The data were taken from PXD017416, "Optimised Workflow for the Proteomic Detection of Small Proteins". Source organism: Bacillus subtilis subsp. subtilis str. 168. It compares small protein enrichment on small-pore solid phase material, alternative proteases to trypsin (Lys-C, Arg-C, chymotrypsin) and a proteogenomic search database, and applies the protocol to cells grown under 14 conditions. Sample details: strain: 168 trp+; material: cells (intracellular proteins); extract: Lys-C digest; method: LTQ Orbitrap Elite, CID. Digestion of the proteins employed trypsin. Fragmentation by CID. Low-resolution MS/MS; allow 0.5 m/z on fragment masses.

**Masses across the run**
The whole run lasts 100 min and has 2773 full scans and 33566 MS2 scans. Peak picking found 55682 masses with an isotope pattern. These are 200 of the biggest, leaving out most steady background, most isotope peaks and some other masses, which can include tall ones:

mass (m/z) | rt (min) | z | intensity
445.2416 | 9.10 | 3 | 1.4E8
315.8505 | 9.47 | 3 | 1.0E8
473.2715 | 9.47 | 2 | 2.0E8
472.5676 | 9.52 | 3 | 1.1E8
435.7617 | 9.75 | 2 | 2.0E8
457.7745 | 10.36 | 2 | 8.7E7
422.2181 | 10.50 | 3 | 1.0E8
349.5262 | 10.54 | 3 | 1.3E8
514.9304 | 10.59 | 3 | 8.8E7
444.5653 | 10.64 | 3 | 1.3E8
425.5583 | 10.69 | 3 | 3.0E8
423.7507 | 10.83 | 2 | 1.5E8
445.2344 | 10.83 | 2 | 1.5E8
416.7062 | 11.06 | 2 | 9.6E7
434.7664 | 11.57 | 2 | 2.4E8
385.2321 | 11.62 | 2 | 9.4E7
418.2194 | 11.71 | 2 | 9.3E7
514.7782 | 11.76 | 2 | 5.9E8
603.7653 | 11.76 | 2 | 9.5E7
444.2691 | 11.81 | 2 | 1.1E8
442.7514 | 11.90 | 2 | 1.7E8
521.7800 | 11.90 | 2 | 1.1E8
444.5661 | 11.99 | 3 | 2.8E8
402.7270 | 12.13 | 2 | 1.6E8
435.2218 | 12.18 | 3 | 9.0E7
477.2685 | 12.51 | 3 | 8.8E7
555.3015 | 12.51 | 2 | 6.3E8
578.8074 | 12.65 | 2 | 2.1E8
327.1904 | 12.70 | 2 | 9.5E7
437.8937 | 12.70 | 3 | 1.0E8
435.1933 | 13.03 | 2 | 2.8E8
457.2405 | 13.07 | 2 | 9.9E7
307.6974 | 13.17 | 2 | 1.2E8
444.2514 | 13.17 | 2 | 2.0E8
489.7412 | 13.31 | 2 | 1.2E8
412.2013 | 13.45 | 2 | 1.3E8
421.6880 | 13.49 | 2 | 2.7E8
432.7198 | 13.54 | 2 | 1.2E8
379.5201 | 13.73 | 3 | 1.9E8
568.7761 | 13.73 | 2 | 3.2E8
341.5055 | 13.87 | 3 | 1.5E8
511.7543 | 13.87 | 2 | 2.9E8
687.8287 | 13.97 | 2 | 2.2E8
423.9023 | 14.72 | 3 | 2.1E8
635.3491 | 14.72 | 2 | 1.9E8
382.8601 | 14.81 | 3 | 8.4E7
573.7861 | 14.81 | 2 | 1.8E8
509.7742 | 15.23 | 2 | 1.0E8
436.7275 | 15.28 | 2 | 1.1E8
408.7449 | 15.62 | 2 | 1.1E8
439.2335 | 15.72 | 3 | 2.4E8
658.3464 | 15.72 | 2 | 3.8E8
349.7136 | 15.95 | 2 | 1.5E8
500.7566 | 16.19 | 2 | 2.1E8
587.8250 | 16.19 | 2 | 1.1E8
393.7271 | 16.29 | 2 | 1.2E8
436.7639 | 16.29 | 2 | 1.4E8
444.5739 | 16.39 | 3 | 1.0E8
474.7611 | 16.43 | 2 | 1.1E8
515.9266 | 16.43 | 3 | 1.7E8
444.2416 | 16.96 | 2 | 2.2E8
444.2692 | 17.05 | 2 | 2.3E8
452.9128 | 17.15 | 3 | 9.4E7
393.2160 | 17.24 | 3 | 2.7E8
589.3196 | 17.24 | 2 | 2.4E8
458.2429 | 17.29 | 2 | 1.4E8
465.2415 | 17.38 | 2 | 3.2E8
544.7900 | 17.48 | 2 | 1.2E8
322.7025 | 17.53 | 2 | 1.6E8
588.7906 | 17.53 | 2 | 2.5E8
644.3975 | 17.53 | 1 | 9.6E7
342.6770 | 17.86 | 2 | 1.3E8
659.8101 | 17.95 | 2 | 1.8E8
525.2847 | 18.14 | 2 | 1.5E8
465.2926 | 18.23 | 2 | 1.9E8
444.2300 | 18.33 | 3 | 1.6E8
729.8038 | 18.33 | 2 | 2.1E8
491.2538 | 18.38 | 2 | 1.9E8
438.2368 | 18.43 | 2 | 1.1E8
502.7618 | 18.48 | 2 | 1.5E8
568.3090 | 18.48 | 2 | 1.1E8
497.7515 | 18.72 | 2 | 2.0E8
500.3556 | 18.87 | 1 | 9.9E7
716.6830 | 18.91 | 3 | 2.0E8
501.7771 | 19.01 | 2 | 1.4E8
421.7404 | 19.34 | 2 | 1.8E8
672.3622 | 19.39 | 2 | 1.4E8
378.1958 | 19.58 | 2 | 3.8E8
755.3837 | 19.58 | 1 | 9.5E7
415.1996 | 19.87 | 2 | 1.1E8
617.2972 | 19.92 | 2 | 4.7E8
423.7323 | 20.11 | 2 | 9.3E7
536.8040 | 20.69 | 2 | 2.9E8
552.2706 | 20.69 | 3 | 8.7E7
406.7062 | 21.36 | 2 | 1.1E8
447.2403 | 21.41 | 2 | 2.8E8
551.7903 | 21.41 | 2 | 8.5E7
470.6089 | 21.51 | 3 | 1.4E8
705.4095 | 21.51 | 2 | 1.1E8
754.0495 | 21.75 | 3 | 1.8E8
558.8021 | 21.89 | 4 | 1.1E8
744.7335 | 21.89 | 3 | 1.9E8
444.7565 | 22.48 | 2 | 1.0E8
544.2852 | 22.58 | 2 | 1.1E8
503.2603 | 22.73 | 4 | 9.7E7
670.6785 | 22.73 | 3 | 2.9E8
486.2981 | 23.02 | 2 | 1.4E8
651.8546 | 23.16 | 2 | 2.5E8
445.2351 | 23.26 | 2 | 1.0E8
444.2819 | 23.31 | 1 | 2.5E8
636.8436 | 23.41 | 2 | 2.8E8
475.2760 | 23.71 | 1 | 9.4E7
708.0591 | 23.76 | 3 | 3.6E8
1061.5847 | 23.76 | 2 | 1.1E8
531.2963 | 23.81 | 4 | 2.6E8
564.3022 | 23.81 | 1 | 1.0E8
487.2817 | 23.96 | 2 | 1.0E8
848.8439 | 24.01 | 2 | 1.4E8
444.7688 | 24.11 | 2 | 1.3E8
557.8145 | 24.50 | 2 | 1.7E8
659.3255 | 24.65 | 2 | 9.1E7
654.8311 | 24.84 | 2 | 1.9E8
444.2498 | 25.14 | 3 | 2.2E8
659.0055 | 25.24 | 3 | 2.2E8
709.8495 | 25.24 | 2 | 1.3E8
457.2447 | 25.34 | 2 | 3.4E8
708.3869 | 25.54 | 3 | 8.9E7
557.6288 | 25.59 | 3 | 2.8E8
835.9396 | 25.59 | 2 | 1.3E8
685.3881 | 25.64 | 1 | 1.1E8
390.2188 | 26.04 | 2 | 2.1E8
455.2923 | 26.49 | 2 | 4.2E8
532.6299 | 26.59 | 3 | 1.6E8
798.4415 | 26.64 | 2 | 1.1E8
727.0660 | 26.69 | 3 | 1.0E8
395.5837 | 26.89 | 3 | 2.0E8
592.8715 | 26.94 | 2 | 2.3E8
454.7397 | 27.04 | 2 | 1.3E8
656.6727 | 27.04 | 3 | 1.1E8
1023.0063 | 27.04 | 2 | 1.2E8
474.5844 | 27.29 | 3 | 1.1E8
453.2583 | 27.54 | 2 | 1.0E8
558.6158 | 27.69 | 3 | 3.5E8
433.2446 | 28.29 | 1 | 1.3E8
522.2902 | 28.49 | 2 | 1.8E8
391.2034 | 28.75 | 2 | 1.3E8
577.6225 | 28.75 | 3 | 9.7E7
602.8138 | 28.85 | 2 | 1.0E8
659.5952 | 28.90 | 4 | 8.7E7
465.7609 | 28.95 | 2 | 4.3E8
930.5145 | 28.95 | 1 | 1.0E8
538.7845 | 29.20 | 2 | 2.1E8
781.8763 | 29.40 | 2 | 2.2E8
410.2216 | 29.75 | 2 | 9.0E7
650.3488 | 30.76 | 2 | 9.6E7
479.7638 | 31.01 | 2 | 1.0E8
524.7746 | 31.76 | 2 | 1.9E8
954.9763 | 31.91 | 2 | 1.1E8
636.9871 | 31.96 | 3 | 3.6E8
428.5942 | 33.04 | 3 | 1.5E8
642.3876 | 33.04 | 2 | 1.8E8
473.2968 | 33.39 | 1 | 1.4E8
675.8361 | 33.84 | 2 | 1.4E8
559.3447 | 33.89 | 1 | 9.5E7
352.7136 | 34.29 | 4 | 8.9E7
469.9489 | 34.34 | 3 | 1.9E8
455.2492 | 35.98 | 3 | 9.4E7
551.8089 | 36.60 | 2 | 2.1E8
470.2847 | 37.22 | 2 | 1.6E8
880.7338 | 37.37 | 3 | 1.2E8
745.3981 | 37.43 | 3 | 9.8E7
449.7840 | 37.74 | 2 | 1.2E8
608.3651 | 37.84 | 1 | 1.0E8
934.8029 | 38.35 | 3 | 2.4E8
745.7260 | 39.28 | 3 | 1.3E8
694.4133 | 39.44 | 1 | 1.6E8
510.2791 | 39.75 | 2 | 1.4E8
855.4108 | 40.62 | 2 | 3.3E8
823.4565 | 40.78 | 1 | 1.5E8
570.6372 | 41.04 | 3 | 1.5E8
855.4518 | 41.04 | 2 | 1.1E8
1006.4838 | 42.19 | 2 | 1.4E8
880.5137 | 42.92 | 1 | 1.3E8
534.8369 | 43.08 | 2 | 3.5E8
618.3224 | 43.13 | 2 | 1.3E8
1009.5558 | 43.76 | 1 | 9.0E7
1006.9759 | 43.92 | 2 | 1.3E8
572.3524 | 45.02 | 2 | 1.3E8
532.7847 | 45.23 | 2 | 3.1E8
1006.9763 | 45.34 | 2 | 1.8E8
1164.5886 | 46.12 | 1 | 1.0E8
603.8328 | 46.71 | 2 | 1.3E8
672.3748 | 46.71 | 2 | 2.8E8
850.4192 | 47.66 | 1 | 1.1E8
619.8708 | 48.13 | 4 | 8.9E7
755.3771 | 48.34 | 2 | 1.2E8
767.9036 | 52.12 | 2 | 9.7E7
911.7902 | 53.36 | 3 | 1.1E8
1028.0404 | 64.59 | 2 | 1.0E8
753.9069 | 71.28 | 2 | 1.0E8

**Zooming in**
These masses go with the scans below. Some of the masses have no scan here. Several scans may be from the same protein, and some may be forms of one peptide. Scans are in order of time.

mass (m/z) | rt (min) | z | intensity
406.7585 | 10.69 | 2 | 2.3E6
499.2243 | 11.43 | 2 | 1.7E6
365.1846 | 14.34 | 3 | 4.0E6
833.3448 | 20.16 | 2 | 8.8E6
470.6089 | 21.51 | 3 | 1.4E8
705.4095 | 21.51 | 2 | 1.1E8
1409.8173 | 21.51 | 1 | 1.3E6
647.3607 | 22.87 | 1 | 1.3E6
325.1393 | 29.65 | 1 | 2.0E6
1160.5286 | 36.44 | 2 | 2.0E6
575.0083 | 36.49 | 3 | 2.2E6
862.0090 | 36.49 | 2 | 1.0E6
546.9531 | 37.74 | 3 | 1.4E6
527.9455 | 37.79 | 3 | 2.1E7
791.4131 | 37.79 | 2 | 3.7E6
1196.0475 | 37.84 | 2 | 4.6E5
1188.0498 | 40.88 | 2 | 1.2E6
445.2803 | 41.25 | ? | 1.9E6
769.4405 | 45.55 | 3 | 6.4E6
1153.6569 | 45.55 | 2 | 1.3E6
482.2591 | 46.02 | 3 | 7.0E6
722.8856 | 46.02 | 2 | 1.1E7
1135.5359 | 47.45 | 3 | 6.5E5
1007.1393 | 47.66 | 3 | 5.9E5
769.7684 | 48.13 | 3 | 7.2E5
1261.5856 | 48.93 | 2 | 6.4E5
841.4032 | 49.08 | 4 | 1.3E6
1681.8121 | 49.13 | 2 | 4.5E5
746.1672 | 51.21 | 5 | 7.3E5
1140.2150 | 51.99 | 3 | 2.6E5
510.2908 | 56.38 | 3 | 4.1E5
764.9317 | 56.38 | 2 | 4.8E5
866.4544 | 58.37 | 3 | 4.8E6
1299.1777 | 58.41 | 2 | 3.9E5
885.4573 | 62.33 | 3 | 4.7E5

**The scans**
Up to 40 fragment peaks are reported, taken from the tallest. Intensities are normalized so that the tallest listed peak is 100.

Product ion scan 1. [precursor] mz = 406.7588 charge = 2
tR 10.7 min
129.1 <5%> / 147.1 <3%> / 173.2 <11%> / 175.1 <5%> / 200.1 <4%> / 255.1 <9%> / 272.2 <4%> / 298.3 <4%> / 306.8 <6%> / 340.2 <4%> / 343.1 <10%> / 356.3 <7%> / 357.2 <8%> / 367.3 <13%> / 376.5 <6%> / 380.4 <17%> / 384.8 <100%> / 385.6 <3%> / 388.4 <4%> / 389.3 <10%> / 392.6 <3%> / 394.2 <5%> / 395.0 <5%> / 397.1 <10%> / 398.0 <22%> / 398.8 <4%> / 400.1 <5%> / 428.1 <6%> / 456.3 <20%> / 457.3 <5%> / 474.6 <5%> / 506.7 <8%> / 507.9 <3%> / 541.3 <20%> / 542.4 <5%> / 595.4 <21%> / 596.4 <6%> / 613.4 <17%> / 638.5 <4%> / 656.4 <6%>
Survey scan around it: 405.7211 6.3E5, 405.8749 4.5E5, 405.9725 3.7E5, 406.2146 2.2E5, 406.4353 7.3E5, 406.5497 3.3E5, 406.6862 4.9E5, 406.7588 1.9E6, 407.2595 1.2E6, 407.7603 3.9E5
First choice: TVRIAPR (almost certain)
Explained peaks: 173.2 [a2]; 175.1 [y1]; 255.1 [y2-NH3]; 272.2 [y2]; 306.8 [y5++]; 340.2 [b3-NH3]; 343.1 [y3]; 356.3 [y6++]; 357.2 [b3]; 398.0 [prec-H2O++]; 456.3 [y4]; 457.3 [y4 13C]; 541.3 [b5]; 542.4 [b5 13C]; 595.4 [y5-NH3]; 596.4 [y5-NH3 13C]; 638.5 [b6]

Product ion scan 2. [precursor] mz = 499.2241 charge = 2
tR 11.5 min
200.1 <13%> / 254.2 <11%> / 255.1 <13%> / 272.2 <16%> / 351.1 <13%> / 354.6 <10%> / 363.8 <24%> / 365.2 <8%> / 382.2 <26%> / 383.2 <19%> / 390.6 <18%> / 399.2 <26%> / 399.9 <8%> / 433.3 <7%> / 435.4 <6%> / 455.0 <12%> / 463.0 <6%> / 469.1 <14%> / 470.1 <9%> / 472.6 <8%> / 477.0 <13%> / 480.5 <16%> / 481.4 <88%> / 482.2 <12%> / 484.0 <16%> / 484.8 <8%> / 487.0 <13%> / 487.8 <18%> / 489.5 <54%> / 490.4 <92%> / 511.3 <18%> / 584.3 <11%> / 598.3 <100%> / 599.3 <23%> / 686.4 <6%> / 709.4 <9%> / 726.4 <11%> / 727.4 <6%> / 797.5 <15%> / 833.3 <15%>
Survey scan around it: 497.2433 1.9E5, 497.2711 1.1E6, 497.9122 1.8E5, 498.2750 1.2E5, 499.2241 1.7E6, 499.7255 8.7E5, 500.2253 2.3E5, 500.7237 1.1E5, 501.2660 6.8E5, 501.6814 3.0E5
First choice: EAAQSC[Carbamidomethyl]GFK (almost certain)
Explained peaks: 254.2 [b3-H2O]; 272.2 [b3]; 351.1 [y3]; 363.8 [y6++]; 382.2 [b4-H2O]; 399.2 [y7++]; 490.4 [prec-H2O++]; 511.3 [y4]; 598.3 [y5]; 599.3 [y5 13C]; 686.4 [b7-H2O]; 726.4 [y6]; 727.4 [y6 13C]; 797.5 [y7]; 833.3 [b8-H2O]

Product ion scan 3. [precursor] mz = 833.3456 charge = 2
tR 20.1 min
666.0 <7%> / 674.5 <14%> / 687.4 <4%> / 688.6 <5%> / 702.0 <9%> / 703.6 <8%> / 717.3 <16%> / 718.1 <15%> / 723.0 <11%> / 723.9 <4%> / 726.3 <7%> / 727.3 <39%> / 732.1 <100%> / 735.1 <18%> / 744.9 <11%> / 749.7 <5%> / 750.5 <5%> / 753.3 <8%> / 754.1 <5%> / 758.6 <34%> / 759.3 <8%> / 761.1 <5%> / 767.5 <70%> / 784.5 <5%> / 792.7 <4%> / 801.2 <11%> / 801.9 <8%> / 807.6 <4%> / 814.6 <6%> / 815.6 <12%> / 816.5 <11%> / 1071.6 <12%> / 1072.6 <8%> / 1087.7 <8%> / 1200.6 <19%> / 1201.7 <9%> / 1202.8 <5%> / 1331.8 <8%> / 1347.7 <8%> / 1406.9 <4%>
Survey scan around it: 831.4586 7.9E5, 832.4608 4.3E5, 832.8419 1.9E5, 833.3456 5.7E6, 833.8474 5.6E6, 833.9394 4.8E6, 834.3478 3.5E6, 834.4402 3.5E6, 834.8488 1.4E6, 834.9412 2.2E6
First choice: SAIANAEHNYEM[Oxidation]DAN (almost certain)
Explained peaks: 674.5 [b12++]; 732.1 [b13++]; 758.6 [y6]; 767.5 [b14++]; 1071.6 [b10]; 1072.6 [b10 13C]; 1200.6 [b11]; 1201.7 [b11 13C]; 1347.7 [b12]

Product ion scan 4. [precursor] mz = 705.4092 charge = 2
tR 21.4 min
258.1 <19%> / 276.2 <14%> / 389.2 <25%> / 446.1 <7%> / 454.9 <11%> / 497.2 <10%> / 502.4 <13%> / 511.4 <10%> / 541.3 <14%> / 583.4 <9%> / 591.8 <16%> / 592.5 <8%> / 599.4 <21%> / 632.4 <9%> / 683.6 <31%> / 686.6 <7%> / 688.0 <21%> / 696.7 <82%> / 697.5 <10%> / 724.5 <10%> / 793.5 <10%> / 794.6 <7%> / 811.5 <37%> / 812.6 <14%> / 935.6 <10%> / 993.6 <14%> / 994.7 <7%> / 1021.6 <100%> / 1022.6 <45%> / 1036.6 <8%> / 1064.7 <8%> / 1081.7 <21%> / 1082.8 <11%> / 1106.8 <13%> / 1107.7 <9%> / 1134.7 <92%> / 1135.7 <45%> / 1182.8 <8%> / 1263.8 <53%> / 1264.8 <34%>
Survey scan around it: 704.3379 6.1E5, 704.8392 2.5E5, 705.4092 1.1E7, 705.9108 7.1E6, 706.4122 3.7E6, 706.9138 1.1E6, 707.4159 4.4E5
First choice: NLTPRAASPIIEK (almost certain)
Explained peaks: 276.2 [y2]; 389.2 [y3]; 454.9 [b9++]; 502.4 [y4]; 511.4 [b10++]; 541.3 [y10++]; 591.8 [y11++]; 599.4 [y5]; 632.4 [b12++]; 686.6 [y6]; 696.7 [prec-H2O++]; 724.5 [b7]; 793.5 [b8-H2O]; 811.5 [b8]; 812.6 [b8 13C]; 993.6 [a10]; 1021.6 [b10]; 1022.6 [b10 13C]; 1064.7 [y10-NH3]; 1081.7 [y10]; 1082.8 [y10 13C]; 1134.7 [b11]; 1135.7 [b11 13C]; 1182.8 [y11]; 1263.8 [b12]; 1264.8 [b12 13C]

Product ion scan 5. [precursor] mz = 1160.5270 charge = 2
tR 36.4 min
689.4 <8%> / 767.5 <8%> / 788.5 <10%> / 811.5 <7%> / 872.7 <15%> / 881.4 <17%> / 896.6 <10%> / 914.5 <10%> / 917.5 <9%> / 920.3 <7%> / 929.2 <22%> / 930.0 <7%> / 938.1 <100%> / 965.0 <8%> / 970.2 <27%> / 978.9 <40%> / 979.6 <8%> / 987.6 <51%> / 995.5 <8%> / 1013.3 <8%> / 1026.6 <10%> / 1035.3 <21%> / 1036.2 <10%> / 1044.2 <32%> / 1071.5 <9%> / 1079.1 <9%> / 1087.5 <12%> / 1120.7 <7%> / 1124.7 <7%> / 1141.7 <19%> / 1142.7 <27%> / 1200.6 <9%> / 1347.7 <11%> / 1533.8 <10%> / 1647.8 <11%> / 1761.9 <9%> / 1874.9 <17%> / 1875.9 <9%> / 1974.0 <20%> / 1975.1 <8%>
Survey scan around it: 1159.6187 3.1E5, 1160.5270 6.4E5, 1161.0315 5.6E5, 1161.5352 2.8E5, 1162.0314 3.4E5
Relative to scan 3, the neutral mass is about 654.36 Da heavier. Shared peaks include scan 3's b10, b11, b12 and b14++.
First choice: SAIANAEHNYEM[Oxidation]DANNLVISQ (almost certain)
Explained peaks: 767.5 [b14++]; 881.4 [b16++]; 938.1 [b17++]; 987.6 [b18++]; 1044.2 [b19++]; 1071.5 [b10]; 1087.5 [b20++]; 1120.7 [y10]; 1200.6 [b11]; 1347.7 [b12]; 1533.8 [b14]; 1647.8 [b15]; 1761.9 [b16]; 1874.9 [b17]; 1875.9 [b17 13C]; 1974.0 [b18]; 1975.1 [b18 13C]

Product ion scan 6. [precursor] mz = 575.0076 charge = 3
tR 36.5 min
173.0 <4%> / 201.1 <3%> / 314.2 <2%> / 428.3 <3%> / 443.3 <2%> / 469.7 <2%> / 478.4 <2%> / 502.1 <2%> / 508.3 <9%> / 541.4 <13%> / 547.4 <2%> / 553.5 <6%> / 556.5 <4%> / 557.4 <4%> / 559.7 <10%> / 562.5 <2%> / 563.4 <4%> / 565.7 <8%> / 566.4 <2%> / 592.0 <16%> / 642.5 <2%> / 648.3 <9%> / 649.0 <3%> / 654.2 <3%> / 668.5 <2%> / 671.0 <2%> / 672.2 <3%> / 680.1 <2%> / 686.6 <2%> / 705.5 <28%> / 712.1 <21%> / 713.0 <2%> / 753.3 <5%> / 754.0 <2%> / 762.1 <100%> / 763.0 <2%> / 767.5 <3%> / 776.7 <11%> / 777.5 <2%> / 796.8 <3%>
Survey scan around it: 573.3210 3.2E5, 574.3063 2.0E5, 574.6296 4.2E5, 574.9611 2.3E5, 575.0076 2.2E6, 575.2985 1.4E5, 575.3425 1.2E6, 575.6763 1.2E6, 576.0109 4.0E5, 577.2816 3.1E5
First choice: SILNLTPRAASPIIEK (almost certain)
Explained peaks: 173.0 [a2]; 201.1 [b2]; 314.2 [b3]; 428.3 [b4]; 508.3 [y14+++]; 541.4 [b5 or y10++]; 592.0 [y11++]; 648.3 [y12++]; 705.5 [y13++]; 762.1 [y14++]

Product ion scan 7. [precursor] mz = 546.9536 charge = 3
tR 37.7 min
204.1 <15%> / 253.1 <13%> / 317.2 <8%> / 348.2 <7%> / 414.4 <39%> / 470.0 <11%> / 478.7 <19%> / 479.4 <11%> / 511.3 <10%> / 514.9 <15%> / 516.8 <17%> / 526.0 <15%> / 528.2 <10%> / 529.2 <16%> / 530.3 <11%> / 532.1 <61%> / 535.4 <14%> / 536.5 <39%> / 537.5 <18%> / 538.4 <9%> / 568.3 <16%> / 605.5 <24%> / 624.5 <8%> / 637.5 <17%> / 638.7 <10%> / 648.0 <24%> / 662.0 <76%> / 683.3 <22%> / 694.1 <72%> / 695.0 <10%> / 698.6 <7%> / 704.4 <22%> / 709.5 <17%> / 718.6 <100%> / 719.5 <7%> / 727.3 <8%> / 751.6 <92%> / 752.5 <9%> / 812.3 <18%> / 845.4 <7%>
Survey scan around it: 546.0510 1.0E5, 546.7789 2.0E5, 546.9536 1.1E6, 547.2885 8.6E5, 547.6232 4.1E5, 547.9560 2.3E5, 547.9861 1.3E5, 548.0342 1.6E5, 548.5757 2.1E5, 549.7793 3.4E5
First choice: none found

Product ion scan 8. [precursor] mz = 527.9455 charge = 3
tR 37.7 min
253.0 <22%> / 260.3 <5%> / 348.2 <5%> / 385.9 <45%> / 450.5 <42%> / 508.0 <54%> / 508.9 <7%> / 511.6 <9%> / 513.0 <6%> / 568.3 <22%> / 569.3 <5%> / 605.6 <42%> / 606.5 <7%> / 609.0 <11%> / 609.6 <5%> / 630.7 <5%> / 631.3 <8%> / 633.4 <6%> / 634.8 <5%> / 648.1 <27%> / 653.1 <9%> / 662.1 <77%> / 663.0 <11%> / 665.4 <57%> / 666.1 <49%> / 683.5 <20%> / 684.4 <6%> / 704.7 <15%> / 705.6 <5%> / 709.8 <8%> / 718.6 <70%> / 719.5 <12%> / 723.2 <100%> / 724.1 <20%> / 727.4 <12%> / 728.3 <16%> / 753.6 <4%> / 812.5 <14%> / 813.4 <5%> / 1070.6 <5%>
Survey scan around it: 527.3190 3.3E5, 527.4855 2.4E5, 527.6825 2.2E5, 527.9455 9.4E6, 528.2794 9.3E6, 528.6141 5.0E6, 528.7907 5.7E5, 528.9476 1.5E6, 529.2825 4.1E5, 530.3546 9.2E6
First choice: HDLSDDELRQLLK (almost certain)
Explained peaks: 253.0 [b2]; 260.3 [y2]; 348.2 [b3-H2O]; 385.9 [y6++]; 450.5 [y7++]; 508.0 [y8++]; 568.3 [b5]; 569.3 [b5 13C]; 605.6 [b10++]; 609.0 [y10++]; 653.1 [b11-H2O++]; 662.1 [b11++]; 665.4 [y11++]; 683.5 [b6]; 684.4 [b6 13C]; 718.6 [b12++]; 723.2 [y12++]; 753.6 [y6-NH3]; 812.5 [b7]; 813.4 [b7 13C]

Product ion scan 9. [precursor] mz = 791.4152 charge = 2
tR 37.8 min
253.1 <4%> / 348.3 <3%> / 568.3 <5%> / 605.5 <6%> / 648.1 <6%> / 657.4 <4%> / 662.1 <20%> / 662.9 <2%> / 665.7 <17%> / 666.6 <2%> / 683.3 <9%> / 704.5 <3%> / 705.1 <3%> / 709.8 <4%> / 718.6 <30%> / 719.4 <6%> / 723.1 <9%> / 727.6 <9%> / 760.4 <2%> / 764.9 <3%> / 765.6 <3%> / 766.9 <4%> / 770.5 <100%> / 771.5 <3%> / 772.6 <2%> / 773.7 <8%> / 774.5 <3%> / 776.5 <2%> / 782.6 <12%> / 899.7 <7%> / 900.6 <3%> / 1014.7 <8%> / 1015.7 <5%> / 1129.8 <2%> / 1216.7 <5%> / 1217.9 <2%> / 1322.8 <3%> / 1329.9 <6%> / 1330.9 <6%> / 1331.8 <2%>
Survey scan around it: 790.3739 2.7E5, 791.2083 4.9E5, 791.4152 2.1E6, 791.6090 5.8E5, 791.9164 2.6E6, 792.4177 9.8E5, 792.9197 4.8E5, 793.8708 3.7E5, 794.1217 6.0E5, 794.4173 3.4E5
The same neutral mass as scan 8, in a different charge state and at about the same time. Shared peaks include that scan's b2, b5, b6, b11++, b12++, y11++ and y12++.
First choice: HDLSDDELRQLLK (almost certain)
Explained peaks: 253.1 [b2]; 348.3 [b3-H2O]; 568.3 [b5]; 657.4 [y5]; 662.1 [b11++]; 665.7 [y11++]; 683.3 [b6]; 718.6 [b12++]; 723.1 [y12++]; 770.5 [y6]; 771.5 [y6 13C]; 782.6 [prec-H2O++]; 899.7 [y7]; 900.6 [y7 13C]; 1014.7 [y8]; 1015.7 [y8 13C]; 1216.7 [y10]; 1217.9 [y10 13C]; 1322.8 [b11]; 1329.9 [y11]; 1330.9 [y11 13C]

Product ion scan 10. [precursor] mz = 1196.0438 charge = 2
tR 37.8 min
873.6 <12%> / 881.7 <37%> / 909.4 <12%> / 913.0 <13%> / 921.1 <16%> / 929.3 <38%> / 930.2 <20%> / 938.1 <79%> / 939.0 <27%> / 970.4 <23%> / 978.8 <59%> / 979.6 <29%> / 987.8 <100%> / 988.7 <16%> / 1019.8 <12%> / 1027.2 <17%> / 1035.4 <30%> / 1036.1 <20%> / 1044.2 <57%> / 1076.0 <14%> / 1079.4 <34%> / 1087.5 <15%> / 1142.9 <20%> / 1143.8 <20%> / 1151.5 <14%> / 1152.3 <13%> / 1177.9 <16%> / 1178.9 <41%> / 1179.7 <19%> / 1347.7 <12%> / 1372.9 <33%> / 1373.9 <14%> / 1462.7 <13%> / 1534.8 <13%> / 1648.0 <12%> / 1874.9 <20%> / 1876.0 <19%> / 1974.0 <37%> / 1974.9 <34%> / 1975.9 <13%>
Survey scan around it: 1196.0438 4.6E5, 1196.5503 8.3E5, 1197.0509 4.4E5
Against scan 5, the neutral mass is about 71.03 Da heavier. Shared peaks include scan 5's b12, b16++, b17, b17++, b18, b18++ and b20++.
First choice: SAIANAEHNYEM[Oxidation]DANNLVISQA (highly likely)
Explained peaks: 881.7 [b16++]; 929.3 [y9]; 930.2 [y9 13C]; 938.1 [b17++]; 987.8 [b18++]; 1044.2 [b19++ or y10]; 1087.5 [b20++]; 1151.5 [b21++]; 1347.7 [b12]; 1462.7 [b13]; 1874.9 [b17]; 1876.0 [b17 13C]; 1974.0 [b18]; 1974.9 [b18 13C]

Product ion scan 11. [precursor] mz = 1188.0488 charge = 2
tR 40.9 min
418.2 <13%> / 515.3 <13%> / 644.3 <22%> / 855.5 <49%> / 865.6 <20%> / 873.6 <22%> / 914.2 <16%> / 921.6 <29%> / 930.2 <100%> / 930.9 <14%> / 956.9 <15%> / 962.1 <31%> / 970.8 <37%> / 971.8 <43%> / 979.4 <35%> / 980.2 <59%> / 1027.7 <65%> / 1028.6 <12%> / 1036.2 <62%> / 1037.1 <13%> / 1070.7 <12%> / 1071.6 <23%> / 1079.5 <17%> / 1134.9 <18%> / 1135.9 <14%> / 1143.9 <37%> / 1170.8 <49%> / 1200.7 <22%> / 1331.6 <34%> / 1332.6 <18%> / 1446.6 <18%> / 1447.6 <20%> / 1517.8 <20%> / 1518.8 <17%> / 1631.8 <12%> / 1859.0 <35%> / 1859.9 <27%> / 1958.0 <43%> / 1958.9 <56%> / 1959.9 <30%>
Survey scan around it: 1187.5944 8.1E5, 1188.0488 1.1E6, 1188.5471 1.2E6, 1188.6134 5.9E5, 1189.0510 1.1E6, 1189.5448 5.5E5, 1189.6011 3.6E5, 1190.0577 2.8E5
Against scan 10, the neutral mass is about 15.99 Da lighter. Shifted by that mass, divided by the ion's charge: that scan's b12 to 1331.6, b16++ to 873.6, b17 to 1859.0, b17++ to 930.2, b18 to 1958.0.
First choice: SAIANAEHNYEMDANNLVISQA (almost certain)
Explained peaks: 418.2 [y4]; 873.6 [b16++]; 930.2 [b17++]; 1036.2 [b19++]; 1070.7 [b20-H2O++]; 1071.6 [b10]; 1200.7 [b11]; 1331.6 [b12]; 1332.6 [b12 13C]; 1517.8 [b14]; 1518.8 [b14 13C]; 1631.8 [b15]; 1859.0 [b17]; 1859.9 [b17 13C]; 1958.0 [b18]; 1958.9 [b18 13C]

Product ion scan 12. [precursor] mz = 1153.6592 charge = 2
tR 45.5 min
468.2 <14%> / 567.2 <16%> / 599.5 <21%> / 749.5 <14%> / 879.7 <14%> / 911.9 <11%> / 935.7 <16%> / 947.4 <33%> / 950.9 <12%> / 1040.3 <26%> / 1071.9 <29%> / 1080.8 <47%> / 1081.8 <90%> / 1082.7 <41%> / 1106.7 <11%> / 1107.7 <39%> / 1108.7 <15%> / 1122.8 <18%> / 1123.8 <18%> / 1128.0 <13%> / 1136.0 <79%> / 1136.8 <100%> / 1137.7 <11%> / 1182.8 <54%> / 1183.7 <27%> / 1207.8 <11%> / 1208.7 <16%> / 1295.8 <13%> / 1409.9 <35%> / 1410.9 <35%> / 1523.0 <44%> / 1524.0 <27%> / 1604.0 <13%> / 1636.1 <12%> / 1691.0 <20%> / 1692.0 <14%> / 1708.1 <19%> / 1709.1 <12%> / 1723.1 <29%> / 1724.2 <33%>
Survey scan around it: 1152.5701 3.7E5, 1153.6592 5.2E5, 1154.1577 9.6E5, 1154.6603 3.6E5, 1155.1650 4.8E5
Against scan 4, this peptide measures about 896.50 Da heavier. Shared peaks include that scan's y5, y10 and y11. Shifted by that mass, divided by the ion's charge: scan 4's b8 to 1708.1 (b17 here), y11++ to 1040.3 (y20++ here).
First choice: QVGEAVSILNLTPRAASPIIEK (almost certain)
Explained peaks: 599.5 [y5]; 879.7 [b9-H2O]; 911.9 [y17++]; 947.4 [y18++]; 1040.3 [y20++]; 1080.8 [b21++ or y21-H2O++]; 1081.8 [y10]; 1082.7 [y10 13C]; 1106.7 [b11-H2O]; 1107.7 [b11-NH3]; 1108.7 [b11-NH3 13C]; 1182.8 [y11]; 1183.7 [y11 13C]; 1207.8 [b12-H2O]; 1208.7 [b12-NH3]; 1295.8 [y12]; 1409.9 [y13]; 1410.9 [y13 13C]; 1523.0 [y14]; 1524.0 [y14 13C]; 1604.0 [b16-NH3]; 1636.1 [y15]; 1691.0 [b17-NH3]; 1692.0 [b17-NH3 13C]; 1708.1 [b17]; 1709.1 [b17 13C]; 1723.1 [y16]; 1724.2 [y16 13C]

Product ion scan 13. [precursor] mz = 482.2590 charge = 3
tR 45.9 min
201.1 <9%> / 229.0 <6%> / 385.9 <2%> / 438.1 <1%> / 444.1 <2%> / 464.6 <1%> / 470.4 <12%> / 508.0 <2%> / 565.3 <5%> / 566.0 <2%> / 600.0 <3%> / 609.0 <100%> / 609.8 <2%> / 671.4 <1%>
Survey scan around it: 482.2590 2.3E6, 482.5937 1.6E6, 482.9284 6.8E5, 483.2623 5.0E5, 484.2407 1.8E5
First choice: DLSDDELRQLLK (highly likely)
Explained peaks: 201.1 [a2]; 229.0 [b2]; 565.3 [y9++]; 600.0 [y10-H2O++]; 609.0 [y10++]

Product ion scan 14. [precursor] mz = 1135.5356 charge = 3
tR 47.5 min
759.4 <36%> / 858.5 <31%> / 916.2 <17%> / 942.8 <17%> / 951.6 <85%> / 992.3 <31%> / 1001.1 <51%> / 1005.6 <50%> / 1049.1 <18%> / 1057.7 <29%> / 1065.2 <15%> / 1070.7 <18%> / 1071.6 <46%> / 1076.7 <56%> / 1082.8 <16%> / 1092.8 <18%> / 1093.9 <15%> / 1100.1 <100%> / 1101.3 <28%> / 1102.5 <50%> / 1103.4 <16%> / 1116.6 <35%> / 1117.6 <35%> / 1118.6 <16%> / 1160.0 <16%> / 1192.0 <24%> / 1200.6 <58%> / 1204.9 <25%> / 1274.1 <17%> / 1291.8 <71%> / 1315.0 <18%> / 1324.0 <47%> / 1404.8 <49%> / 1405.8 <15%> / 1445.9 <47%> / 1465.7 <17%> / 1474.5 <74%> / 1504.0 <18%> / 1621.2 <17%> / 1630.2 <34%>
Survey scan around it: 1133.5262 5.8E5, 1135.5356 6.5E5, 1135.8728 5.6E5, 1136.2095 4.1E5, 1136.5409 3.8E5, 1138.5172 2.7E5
First choice: SAIANAEHNYE[Carbamidomethyl]MDANNLVVSQAFVDEGPTLK (less likely); else SAIANAEH[Carbamidomethyl]NYEMDANNLVVSQAFVDEGPTLK (less likely); else SAIANAE[Carbamidomethyl]HNYEMDANNLVVSQAFVDEGPTLK (less likely); else SAIANAEHNYEMD[Carbamidomethyl]ANNLVVSQAFVDEGPTLK (less likely)
The fragments leave the site open.
Explained peaks (top candidate): 759.4 [y7]; 858.5 [y8]; 916.2 [y17++]; 942.8 [y18-H2O++]; 951.6 [y18++]; 1005.6 [y9]; 1057.7 [b19++]; 1071.6 [b10]; 1076.7 [y10]; 1200.6 [b22++]; 1204.9 [y11]; 1274.1 [b23++]; 1291.8 [y12]; 1315.0 [b24-H2O++]; 1324.0 [b24++]; 1445.9 [b26++]; 1474.5 [b27++]; 1504.0 [b13]; 1630.2 [b30++]

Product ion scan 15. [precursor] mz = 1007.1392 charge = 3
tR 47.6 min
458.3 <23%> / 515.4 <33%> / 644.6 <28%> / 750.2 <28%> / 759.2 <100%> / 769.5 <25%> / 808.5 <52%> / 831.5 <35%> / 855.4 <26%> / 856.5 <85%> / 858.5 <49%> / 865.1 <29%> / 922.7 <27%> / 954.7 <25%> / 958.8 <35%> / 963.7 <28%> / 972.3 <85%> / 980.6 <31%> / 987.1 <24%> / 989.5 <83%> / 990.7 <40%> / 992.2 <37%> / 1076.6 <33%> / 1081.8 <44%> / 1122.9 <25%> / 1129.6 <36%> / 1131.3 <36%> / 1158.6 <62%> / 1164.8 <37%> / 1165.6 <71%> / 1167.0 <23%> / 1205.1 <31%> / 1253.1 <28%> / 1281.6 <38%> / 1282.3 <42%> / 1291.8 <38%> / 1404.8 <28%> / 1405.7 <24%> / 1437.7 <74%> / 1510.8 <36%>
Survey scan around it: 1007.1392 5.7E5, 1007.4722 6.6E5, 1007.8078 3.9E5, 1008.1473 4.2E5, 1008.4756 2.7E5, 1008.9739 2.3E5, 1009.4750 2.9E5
First choice: NAEHNYEMDANNLVISQAFVDEGPTLK (almost certain)
Explained peaks: 458.3 [y4]; 515.4 [y5]; 644.6 [y6]; 750.2 [b13-H2O++ or b13-NH3++]; 759.2 [b13++]; 808.5 [b14++]; 858.5 [y8]; 865.1 [b15++]; 958.8 [y18++]; 963.7 [b17-H2O++]; 989.5 [b8]; 1076.6 [y10]; 1081.8 [y20++ or b19++]; 1131.3 [b20++]; 1253.1 [b22++]; 1281.6 [b23++]; 1291.8 [y12]; 1404.8 [y13]; 1405.7 [y13 13C]

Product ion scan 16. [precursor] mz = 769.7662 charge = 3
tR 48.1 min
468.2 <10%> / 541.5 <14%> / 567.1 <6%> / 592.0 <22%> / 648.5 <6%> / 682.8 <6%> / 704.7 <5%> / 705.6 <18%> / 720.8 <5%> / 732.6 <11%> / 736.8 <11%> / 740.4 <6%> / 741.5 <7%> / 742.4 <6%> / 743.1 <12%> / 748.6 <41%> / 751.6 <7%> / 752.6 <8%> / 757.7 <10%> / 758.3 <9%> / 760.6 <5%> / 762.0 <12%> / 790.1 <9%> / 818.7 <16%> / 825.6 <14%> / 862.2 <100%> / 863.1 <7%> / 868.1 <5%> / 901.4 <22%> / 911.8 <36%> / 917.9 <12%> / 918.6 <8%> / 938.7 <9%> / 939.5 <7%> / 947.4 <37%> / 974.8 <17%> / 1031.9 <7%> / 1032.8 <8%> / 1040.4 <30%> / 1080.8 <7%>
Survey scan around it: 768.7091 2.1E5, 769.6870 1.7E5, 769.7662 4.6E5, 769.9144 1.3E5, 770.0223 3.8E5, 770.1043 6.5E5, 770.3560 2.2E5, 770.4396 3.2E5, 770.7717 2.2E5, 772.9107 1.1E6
Compared with scan 12, the neutral mass is about 0.97 Da heavier. Shared peaks include that scan's y17++, y18++ and y20++.
First choice: Q[Deamidated]VGEAVSILNLTPRAASPIIEK (more likely than not); else QVGEAVSILN[Deamidated]LTPRAASPIIEK (less likely); else QVGEAVSILNLTPRAASPIIEK picked at isotope +1 (less likely)
Explained peaks (top candidate): 468.2 [b5-H2O]; 541.5 [y10++]; 592.0 [y11++]; 648.5 [y12++]; 705.6 [y13++]; 762.0 [y14++]; 818.7 [y15++]; 862.2 [y16++]; 911.8 [y17++]; 947.4 [y18++]; 1040.4 [y20++]

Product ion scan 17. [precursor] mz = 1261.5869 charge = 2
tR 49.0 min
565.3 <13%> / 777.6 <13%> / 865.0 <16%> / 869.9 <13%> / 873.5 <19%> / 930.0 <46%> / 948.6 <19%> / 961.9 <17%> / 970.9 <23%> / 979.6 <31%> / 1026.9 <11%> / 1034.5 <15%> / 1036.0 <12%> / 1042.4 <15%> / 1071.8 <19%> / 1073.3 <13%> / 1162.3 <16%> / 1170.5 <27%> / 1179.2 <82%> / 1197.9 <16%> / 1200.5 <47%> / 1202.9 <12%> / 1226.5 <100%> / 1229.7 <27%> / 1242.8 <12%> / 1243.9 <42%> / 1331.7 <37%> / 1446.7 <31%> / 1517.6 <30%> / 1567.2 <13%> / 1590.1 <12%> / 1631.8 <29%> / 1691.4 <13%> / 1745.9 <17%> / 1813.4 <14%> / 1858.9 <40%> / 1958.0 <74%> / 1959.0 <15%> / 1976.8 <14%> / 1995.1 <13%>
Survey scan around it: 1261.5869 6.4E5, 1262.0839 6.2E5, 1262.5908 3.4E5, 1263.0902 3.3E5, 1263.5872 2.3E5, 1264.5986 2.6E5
Relative to scan 11, the neutral mass is about 147.08 Da heavier. Shared peaks include that scan's b10, b11, b12, b14, b15, b17, b17++ and b18. Shifted by that mass: that scan's y4 to 565.3 (y5 here).
First choice: SAIANAEHNYEMDANNLVISQAF (almost certain)
Explained peaks: 565.3 [y5]; 777.6 [y7]; 873.5 [b16++ or y8-H2O]; 930.0 [b17++]; 979.6 [b18++]; 1071.8 [b10]; 1179.2 [b22++]; 1200.5 [b11]; 1331.7 [b12]; 1446.7 [b13]; 1517.6 [b14]; 1631.8 [b15]; 1745.9 [b16]; 1858.9 [b17]; 1958.0 [b18]; 1959.0 [b18 13C]; 1995.1 [y17]

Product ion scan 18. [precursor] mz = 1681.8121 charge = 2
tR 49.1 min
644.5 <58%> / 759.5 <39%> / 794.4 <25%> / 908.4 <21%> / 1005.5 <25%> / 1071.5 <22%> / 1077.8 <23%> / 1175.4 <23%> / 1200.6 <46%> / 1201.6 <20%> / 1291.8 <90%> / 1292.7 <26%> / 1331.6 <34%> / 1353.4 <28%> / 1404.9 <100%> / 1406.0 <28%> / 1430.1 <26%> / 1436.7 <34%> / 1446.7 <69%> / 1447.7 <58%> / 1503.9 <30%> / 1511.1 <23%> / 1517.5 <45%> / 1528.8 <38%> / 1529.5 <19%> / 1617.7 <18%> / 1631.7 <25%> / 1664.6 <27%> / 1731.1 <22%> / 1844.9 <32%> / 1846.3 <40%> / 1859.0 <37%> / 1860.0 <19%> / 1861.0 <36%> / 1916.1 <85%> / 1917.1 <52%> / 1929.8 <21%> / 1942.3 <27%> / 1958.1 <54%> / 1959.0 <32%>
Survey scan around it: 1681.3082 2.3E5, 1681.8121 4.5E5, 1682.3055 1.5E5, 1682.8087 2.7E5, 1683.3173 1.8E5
First choice: SAIANAEHNYEMDANNLVISQAFVDEGPTLK picked at isotope +1 (almost certain)
Explained peaks: 644.5 [y6]; 759.5 [y7]; 794.4 [b8]; 908.4 [b9]; 1005.5 [y9]; 1071.5 [b10]; 1200.6 [b11]; 1201.6 [b11 13C]; 1291.8 [y12]; 1292.7 [y12 13C]; 1331.6 [b12]; 1353.4 [y24++]; 1404.9 [y13]; 1406.0 [y13 13C]; 1446.7 [b13]; 1447.7 [b13 13C]; 1503.9 [y14]; 1517.5 [b14]; 1631.7 [b15]; 1731.1 [y16]; 1844.9 [y17]; 1859.0 [b17]; 1860.0 [b17 13C]; 1916.1 [y18]; 1917.1 [y18 13C]; 1958.1 [b18]; 1959.0 [b18 13C]

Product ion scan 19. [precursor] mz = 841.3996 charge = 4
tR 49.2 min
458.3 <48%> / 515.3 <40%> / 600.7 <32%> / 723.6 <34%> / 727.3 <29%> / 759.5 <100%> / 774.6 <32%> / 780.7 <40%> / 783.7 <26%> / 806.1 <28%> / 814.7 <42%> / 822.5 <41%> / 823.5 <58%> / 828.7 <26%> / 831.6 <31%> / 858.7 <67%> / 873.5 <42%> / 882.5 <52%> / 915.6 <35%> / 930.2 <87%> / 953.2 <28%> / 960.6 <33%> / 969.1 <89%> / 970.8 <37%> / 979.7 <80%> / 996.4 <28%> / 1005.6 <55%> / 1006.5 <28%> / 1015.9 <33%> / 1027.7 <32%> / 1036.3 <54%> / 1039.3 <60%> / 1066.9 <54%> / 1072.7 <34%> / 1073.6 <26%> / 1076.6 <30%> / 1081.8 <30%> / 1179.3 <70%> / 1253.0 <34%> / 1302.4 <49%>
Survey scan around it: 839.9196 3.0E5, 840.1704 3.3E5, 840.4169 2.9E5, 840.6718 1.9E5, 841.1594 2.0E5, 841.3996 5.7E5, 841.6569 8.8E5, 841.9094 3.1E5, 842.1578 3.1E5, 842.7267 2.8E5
First choice: SAIANAEHNYEMDANN[Deamidated]LVISQAFVDEGPTLK (less likely); else SAIANAEHNYEMDAN[Deamidated]NLVISQAFVDEGPTLK (less likely); else SAIANAEHNYEMDANNLVISQ[Deamidated]AFVDEGPTLK (less likely); else SAIANAEHN[Deamidated]YEMDANNLVISQAFVDEGPTLK (less likely)
The fragments leave the site open.
Explained peaks (top candidate): 458.3 [y4]; 515.3 [y5]; 600.7 [b11++]; 759.5 [y7]; 1005.6 [y9]; 1006.5 [y9 13C]; 1076.6 [y10]; 1253.0 [b23++]; 1302.4 [b24++]

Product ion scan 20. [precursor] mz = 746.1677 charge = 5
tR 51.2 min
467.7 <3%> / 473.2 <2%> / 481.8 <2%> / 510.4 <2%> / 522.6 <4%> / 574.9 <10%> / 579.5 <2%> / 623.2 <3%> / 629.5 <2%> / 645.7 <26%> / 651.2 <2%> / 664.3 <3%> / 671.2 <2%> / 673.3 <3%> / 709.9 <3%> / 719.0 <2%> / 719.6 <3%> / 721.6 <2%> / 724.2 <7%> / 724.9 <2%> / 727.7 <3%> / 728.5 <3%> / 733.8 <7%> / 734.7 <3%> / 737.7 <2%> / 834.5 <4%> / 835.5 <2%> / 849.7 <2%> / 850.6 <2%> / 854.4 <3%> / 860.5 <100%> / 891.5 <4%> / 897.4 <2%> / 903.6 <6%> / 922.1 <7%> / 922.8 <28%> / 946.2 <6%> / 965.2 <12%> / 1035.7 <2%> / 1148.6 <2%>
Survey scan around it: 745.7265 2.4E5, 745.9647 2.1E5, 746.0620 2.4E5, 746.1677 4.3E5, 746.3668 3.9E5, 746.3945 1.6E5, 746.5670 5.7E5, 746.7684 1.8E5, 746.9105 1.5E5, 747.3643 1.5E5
First choice: AAGHDVIGLGAGEPDFNTPQHIIDAAVRSMNEGHTK picked at isotope +1 (more likely than not)
Explained peaks: 481.8 [b11++]; 510.4 [b12++]; 574.9 [b13++]; 664.3 [b7]; 721.6 [b8]; 834.5 [b9]; 835.5 [b9 13C]; 860.5 [y23+++]; 891.5 [b10]; 903.6 [y8]; 965.2 [y27+++ or b29-H2O+++]; 1148.6 [b13]

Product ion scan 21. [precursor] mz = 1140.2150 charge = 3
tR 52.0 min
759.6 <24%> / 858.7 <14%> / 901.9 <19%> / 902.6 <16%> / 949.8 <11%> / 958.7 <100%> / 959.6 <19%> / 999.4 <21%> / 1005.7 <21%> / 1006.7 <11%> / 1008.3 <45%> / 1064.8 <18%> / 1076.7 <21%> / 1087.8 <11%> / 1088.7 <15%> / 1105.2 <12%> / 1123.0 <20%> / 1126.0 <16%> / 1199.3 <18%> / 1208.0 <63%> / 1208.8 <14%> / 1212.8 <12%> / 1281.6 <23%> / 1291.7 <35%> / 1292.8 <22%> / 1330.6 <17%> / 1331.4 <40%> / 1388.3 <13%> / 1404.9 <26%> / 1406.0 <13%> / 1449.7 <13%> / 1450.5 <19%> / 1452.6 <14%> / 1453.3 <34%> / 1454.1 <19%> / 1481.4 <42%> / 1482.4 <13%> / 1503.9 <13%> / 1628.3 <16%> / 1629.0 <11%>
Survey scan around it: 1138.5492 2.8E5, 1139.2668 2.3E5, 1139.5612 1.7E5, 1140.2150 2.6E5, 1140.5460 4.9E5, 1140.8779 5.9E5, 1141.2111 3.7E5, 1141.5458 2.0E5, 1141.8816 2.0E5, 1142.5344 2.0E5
First choice: SAIANAEH[Carbamidomethyl]NYEMDANNLVISQAFVDEGPTLK (less likely); else [Carbamidomethyl]-SAIANAEHNYEMDANNLVISQAFVDEGPTLK (less likely); else SAIANAEHNYE[Carbamidomethyl]MDANNLVISQAFVDEGPTLK (less likely); else SAIANAE[Carbamidomethyl]HNYEMDANNLVISQAFVDEGPTLK (less likely)
The fragments leave the site open.
Explained peaks (top candidate): 759.6 [y7]; 858.7 [y8]; 901.9 [b16++]; 949.8 [b17-H2O++ or y18-H2O++]; 958.7 [b17++ or y18++]; 1005.7 [y9]; 1006.7 [y9 13C]; 1008.3 [b18++]; 1064.8 [b19++]; 1076.7 [y10]; 1087.8 [y29+++]; 1208.0 [b22++]; 1281.6 [b23++]; 1291.7 [y12]; 1292.8 [y12 13C]; 1330.6 [b24++]; 1388.3 [b25++]; 1404.9 [y13]; 1406.0 [y13 13C]; 1452.6 [b26++]; 1481.4 [b27++]; 1503.9 [y14]

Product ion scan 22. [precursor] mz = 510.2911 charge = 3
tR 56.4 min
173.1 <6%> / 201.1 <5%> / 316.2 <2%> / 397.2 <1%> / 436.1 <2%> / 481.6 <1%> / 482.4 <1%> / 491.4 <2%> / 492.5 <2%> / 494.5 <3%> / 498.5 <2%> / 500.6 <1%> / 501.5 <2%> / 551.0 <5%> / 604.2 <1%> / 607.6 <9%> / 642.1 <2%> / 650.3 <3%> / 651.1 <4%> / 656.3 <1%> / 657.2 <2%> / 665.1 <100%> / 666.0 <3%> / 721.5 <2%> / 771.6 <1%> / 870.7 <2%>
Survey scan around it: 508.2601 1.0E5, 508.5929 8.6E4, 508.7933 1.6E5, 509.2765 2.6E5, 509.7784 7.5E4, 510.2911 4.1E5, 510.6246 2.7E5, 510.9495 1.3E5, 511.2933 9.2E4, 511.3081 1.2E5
First choice: SLDLLEEAIERIK (highly likely)
Explained peaks: 173.1 [a2]; 201.1 [b2]; 494.5 [y8++]; 551.0 [y9++]; 607.6 [y10++]; 665.1 [y11++]

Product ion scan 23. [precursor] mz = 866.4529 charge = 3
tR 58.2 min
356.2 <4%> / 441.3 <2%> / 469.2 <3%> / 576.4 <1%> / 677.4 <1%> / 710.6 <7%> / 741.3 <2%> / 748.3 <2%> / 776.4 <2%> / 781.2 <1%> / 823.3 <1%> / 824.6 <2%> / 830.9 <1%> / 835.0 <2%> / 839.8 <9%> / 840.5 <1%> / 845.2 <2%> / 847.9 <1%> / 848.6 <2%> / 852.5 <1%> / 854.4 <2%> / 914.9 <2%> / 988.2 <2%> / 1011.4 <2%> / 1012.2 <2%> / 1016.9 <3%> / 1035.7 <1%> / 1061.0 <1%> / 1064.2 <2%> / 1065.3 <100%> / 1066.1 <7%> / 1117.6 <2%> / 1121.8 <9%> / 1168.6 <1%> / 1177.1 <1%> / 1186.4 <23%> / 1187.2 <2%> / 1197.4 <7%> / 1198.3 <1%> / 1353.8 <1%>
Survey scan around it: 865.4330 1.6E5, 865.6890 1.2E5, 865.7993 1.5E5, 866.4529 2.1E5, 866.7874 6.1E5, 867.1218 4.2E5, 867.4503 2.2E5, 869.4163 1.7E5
First choice: LIEIPGFSC[Carbamidomethyl]VKPEGAFYLFPNAK (highly likely)
Explained peaks: 356.2 [b3]; 469.2 [b4]; 710.6 [y19+++]; 741.3 [y13++]; 914.9 [y16++]; 1016.9 [y18++]; 1065.3 [y19++]; 1121.8 [y20++]; 1186.4 [y21++]

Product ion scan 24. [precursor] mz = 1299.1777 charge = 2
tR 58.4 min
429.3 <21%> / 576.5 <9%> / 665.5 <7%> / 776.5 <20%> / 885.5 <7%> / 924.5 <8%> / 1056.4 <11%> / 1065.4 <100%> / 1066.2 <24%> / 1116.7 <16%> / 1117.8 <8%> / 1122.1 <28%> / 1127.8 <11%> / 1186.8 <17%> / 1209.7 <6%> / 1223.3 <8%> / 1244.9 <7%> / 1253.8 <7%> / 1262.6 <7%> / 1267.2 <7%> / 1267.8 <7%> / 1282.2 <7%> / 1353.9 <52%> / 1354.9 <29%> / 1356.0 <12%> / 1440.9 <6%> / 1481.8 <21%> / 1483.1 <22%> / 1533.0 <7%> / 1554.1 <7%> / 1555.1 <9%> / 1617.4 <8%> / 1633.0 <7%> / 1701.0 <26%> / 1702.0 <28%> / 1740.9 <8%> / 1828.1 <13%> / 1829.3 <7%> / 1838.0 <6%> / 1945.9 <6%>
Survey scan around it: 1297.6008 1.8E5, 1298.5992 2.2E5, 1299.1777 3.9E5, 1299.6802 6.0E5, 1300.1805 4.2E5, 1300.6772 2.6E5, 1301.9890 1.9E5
First choice: LIEIPGFSC[Carbamidomethyl]VKPEGAFYLFPNAK (highly likely)
Explained peaks: 429.3 [y4]; 576.5 [y5]; 1056.4 [y19-H2O++]; 1065.4 [y19++]; 1116.7 [b10]; 1117.8 [b10 13C]; 1127.8 [y10]; 1244.9 [b11]; 1353.9 [y12]; 1354.9 [y12 13C]; 1481.8 [y13]; 1740.9 [y15]; 1828.1 [y16]

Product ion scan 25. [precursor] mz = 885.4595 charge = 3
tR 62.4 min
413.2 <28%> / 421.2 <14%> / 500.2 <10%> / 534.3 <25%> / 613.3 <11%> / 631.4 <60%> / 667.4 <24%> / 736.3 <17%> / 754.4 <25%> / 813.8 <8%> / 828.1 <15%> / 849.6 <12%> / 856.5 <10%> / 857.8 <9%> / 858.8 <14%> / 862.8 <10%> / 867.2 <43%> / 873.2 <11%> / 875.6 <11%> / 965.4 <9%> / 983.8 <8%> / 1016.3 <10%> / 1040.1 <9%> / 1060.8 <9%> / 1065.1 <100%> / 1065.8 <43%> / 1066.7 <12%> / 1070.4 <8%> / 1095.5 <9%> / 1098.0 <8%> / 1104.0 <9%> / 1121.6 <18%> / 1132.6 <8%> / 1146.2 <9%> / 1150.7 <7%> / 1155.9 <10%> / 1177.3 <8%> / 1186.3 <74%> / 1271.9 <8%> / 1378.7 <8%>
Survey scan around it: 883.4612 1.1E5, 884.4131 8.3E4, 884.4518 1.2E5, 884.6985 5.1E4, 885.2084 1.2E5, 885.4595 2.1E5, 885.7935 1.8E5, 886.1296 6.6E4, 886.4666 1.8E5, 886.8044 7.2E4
First choice: [Carbamidomethyl]-LIEIPGFSC[Carbamidomethyl]VKPEGAFYLFPNAK (less likely)
Explained peaks: 413.2 [b3]; 500.2 [y8++]; 983.8 [b17++]; 1040.1 [b18++]; 1065.1 [y19++]; 1070.4 [y9]; 1121.6 [y20++]; 1177.3 [y21-H2O++]; 1186.3 [y21++]

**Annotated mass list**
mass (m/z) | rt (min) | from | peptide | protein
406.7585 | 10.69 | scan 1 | TVRIAPR | rplV
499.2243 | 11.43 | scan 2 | EAAQSC[Carbamidomethyl]GFK | aspB
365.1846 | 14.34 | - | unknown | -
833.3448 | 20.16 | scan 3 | SAIANAEHNYEM[Oxidation]DAN | rplV
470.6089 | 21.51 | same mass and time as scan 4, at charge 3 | NLTPRAASPIIEK | rplV
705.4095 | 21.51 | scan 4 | NLTPRAASPIIEK | rplV
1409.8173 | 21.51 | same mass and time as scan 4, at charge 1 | NLTPRAASPIIEK | rplV
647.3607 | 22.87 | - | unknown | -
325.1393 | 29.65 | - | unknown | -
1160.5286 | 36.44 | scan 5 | SAIANAEHNYEM[Oxidation]DANNLVISQ | rplV
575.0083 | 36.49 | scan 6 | SILNLTPRAASPIIEK | rplV
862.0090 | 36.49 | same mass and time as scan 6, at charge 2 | SILNLTPRAASPIIEK | rplV
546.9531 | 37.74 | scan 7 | unknown | -
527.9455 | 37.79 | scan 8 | HDLSDDELRQLLK | glnR
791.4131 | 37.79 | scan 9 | HDLSDDELRQLLK | glnR
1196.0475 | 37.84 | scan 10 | SAIANAEHNYEM[Oxidation]DANNLVISQA | rplV
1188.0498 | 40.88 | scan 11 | SAIANAEHNYEMDANNLVISQA | rplV
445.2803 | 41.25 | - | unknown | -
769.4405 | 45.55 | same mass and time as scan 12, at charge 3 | QVGEAVSILNLTPRAASPIIEK | rplV
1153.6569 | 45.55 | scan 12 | QVGEAVSILNLTPRAASPIIEK | rplV
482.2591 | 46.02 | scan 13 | DLSDDELRQLLK | glnR
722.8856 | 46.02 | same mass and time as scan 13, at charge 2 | DLSDDELRQLLK | glnR
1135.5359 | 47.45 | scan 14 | SAIANAEHNYE[Carbamidomethyl]MDANNLVVSQAFVDEGPTLK (only a guess) | a variant or close relative of rplV, if the peptide is right
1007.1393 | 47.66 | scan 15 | NAEHNYEMDANNLVISQAFVDEGPTLK | rplV
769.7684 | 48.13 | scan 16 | Q[Deamidated]VGEAVSILNLTPRAASPIIEK (modification uncertain) | rplV
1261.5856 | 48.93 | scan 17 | SAIANAEHNYEMDANNLVISQAF | rplV
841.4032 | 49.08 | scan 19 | SAIANAEHNYEMDANN[Deamidated]LVISQAFVDEGPTLK (only a guess) | rplV, if the peptide is right
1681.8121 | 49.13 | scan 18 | SAIANAEHNYEMDANNLVISQAFVDEGPTLK picked at isotope +1 | rplV
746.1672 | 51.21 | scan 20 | AAGHDVIGLGAGEPDFNTPQHIIDAAVRSMNEGHTK picked at isotope +1 (uncertain) | aspB, if the peptide is right
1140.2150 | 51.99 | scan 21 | SAIANAEH[Carbamidomethyl]NYEMDANNLVISQAFVDEGPTLK (only a guess) | rplV, if the peptide is right
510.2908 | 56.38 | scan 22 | SLDLLEEAIERIK | aspB
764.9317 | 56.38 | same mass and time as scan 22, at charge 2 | SLDLLEEAIERIK | aspB
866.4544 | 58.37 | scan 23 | LIEIPGFSC[Carbamidomethyl]VKPEGAFYLFPNAK | aspB
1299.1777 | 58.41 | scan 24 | LIEIPGFSC[Carbamidomethyl]VKPEGAFYLFPNAK | aspB
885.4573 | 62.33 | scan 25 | [Carbamidomethyl]-LIEIPGFSC[Carbamidomethyl]VKPEGAFYLFPNAK (only a guess) | aspB, if the peptide is right

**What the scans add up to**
- Scans 1, 3, 4, 5, 6, 10, 11, 12, 15, 16, 17 and 18: 10 peptides of Large ribosomal subunit protein uL22 (rplV, P42060). These scans cover residues 9-15, 28-49 and 53-83 of its 113 residues. Scans 14, 19 and 21 may belong here too.
- Scans 2, 22, 23 and 24: 3 peptides of Aspartate aminotransferase (aspB, P53001). These scans cover residues 307-338 and 374-386 of its 393 residues. Scans 20 and 25 may belong here too.
- Scans 8, 9 and 13: 2 peptides of HTH-type transcriptional regulator GlnR (glnR, P37582). These scans cover residues 98-110 of its 135 residues.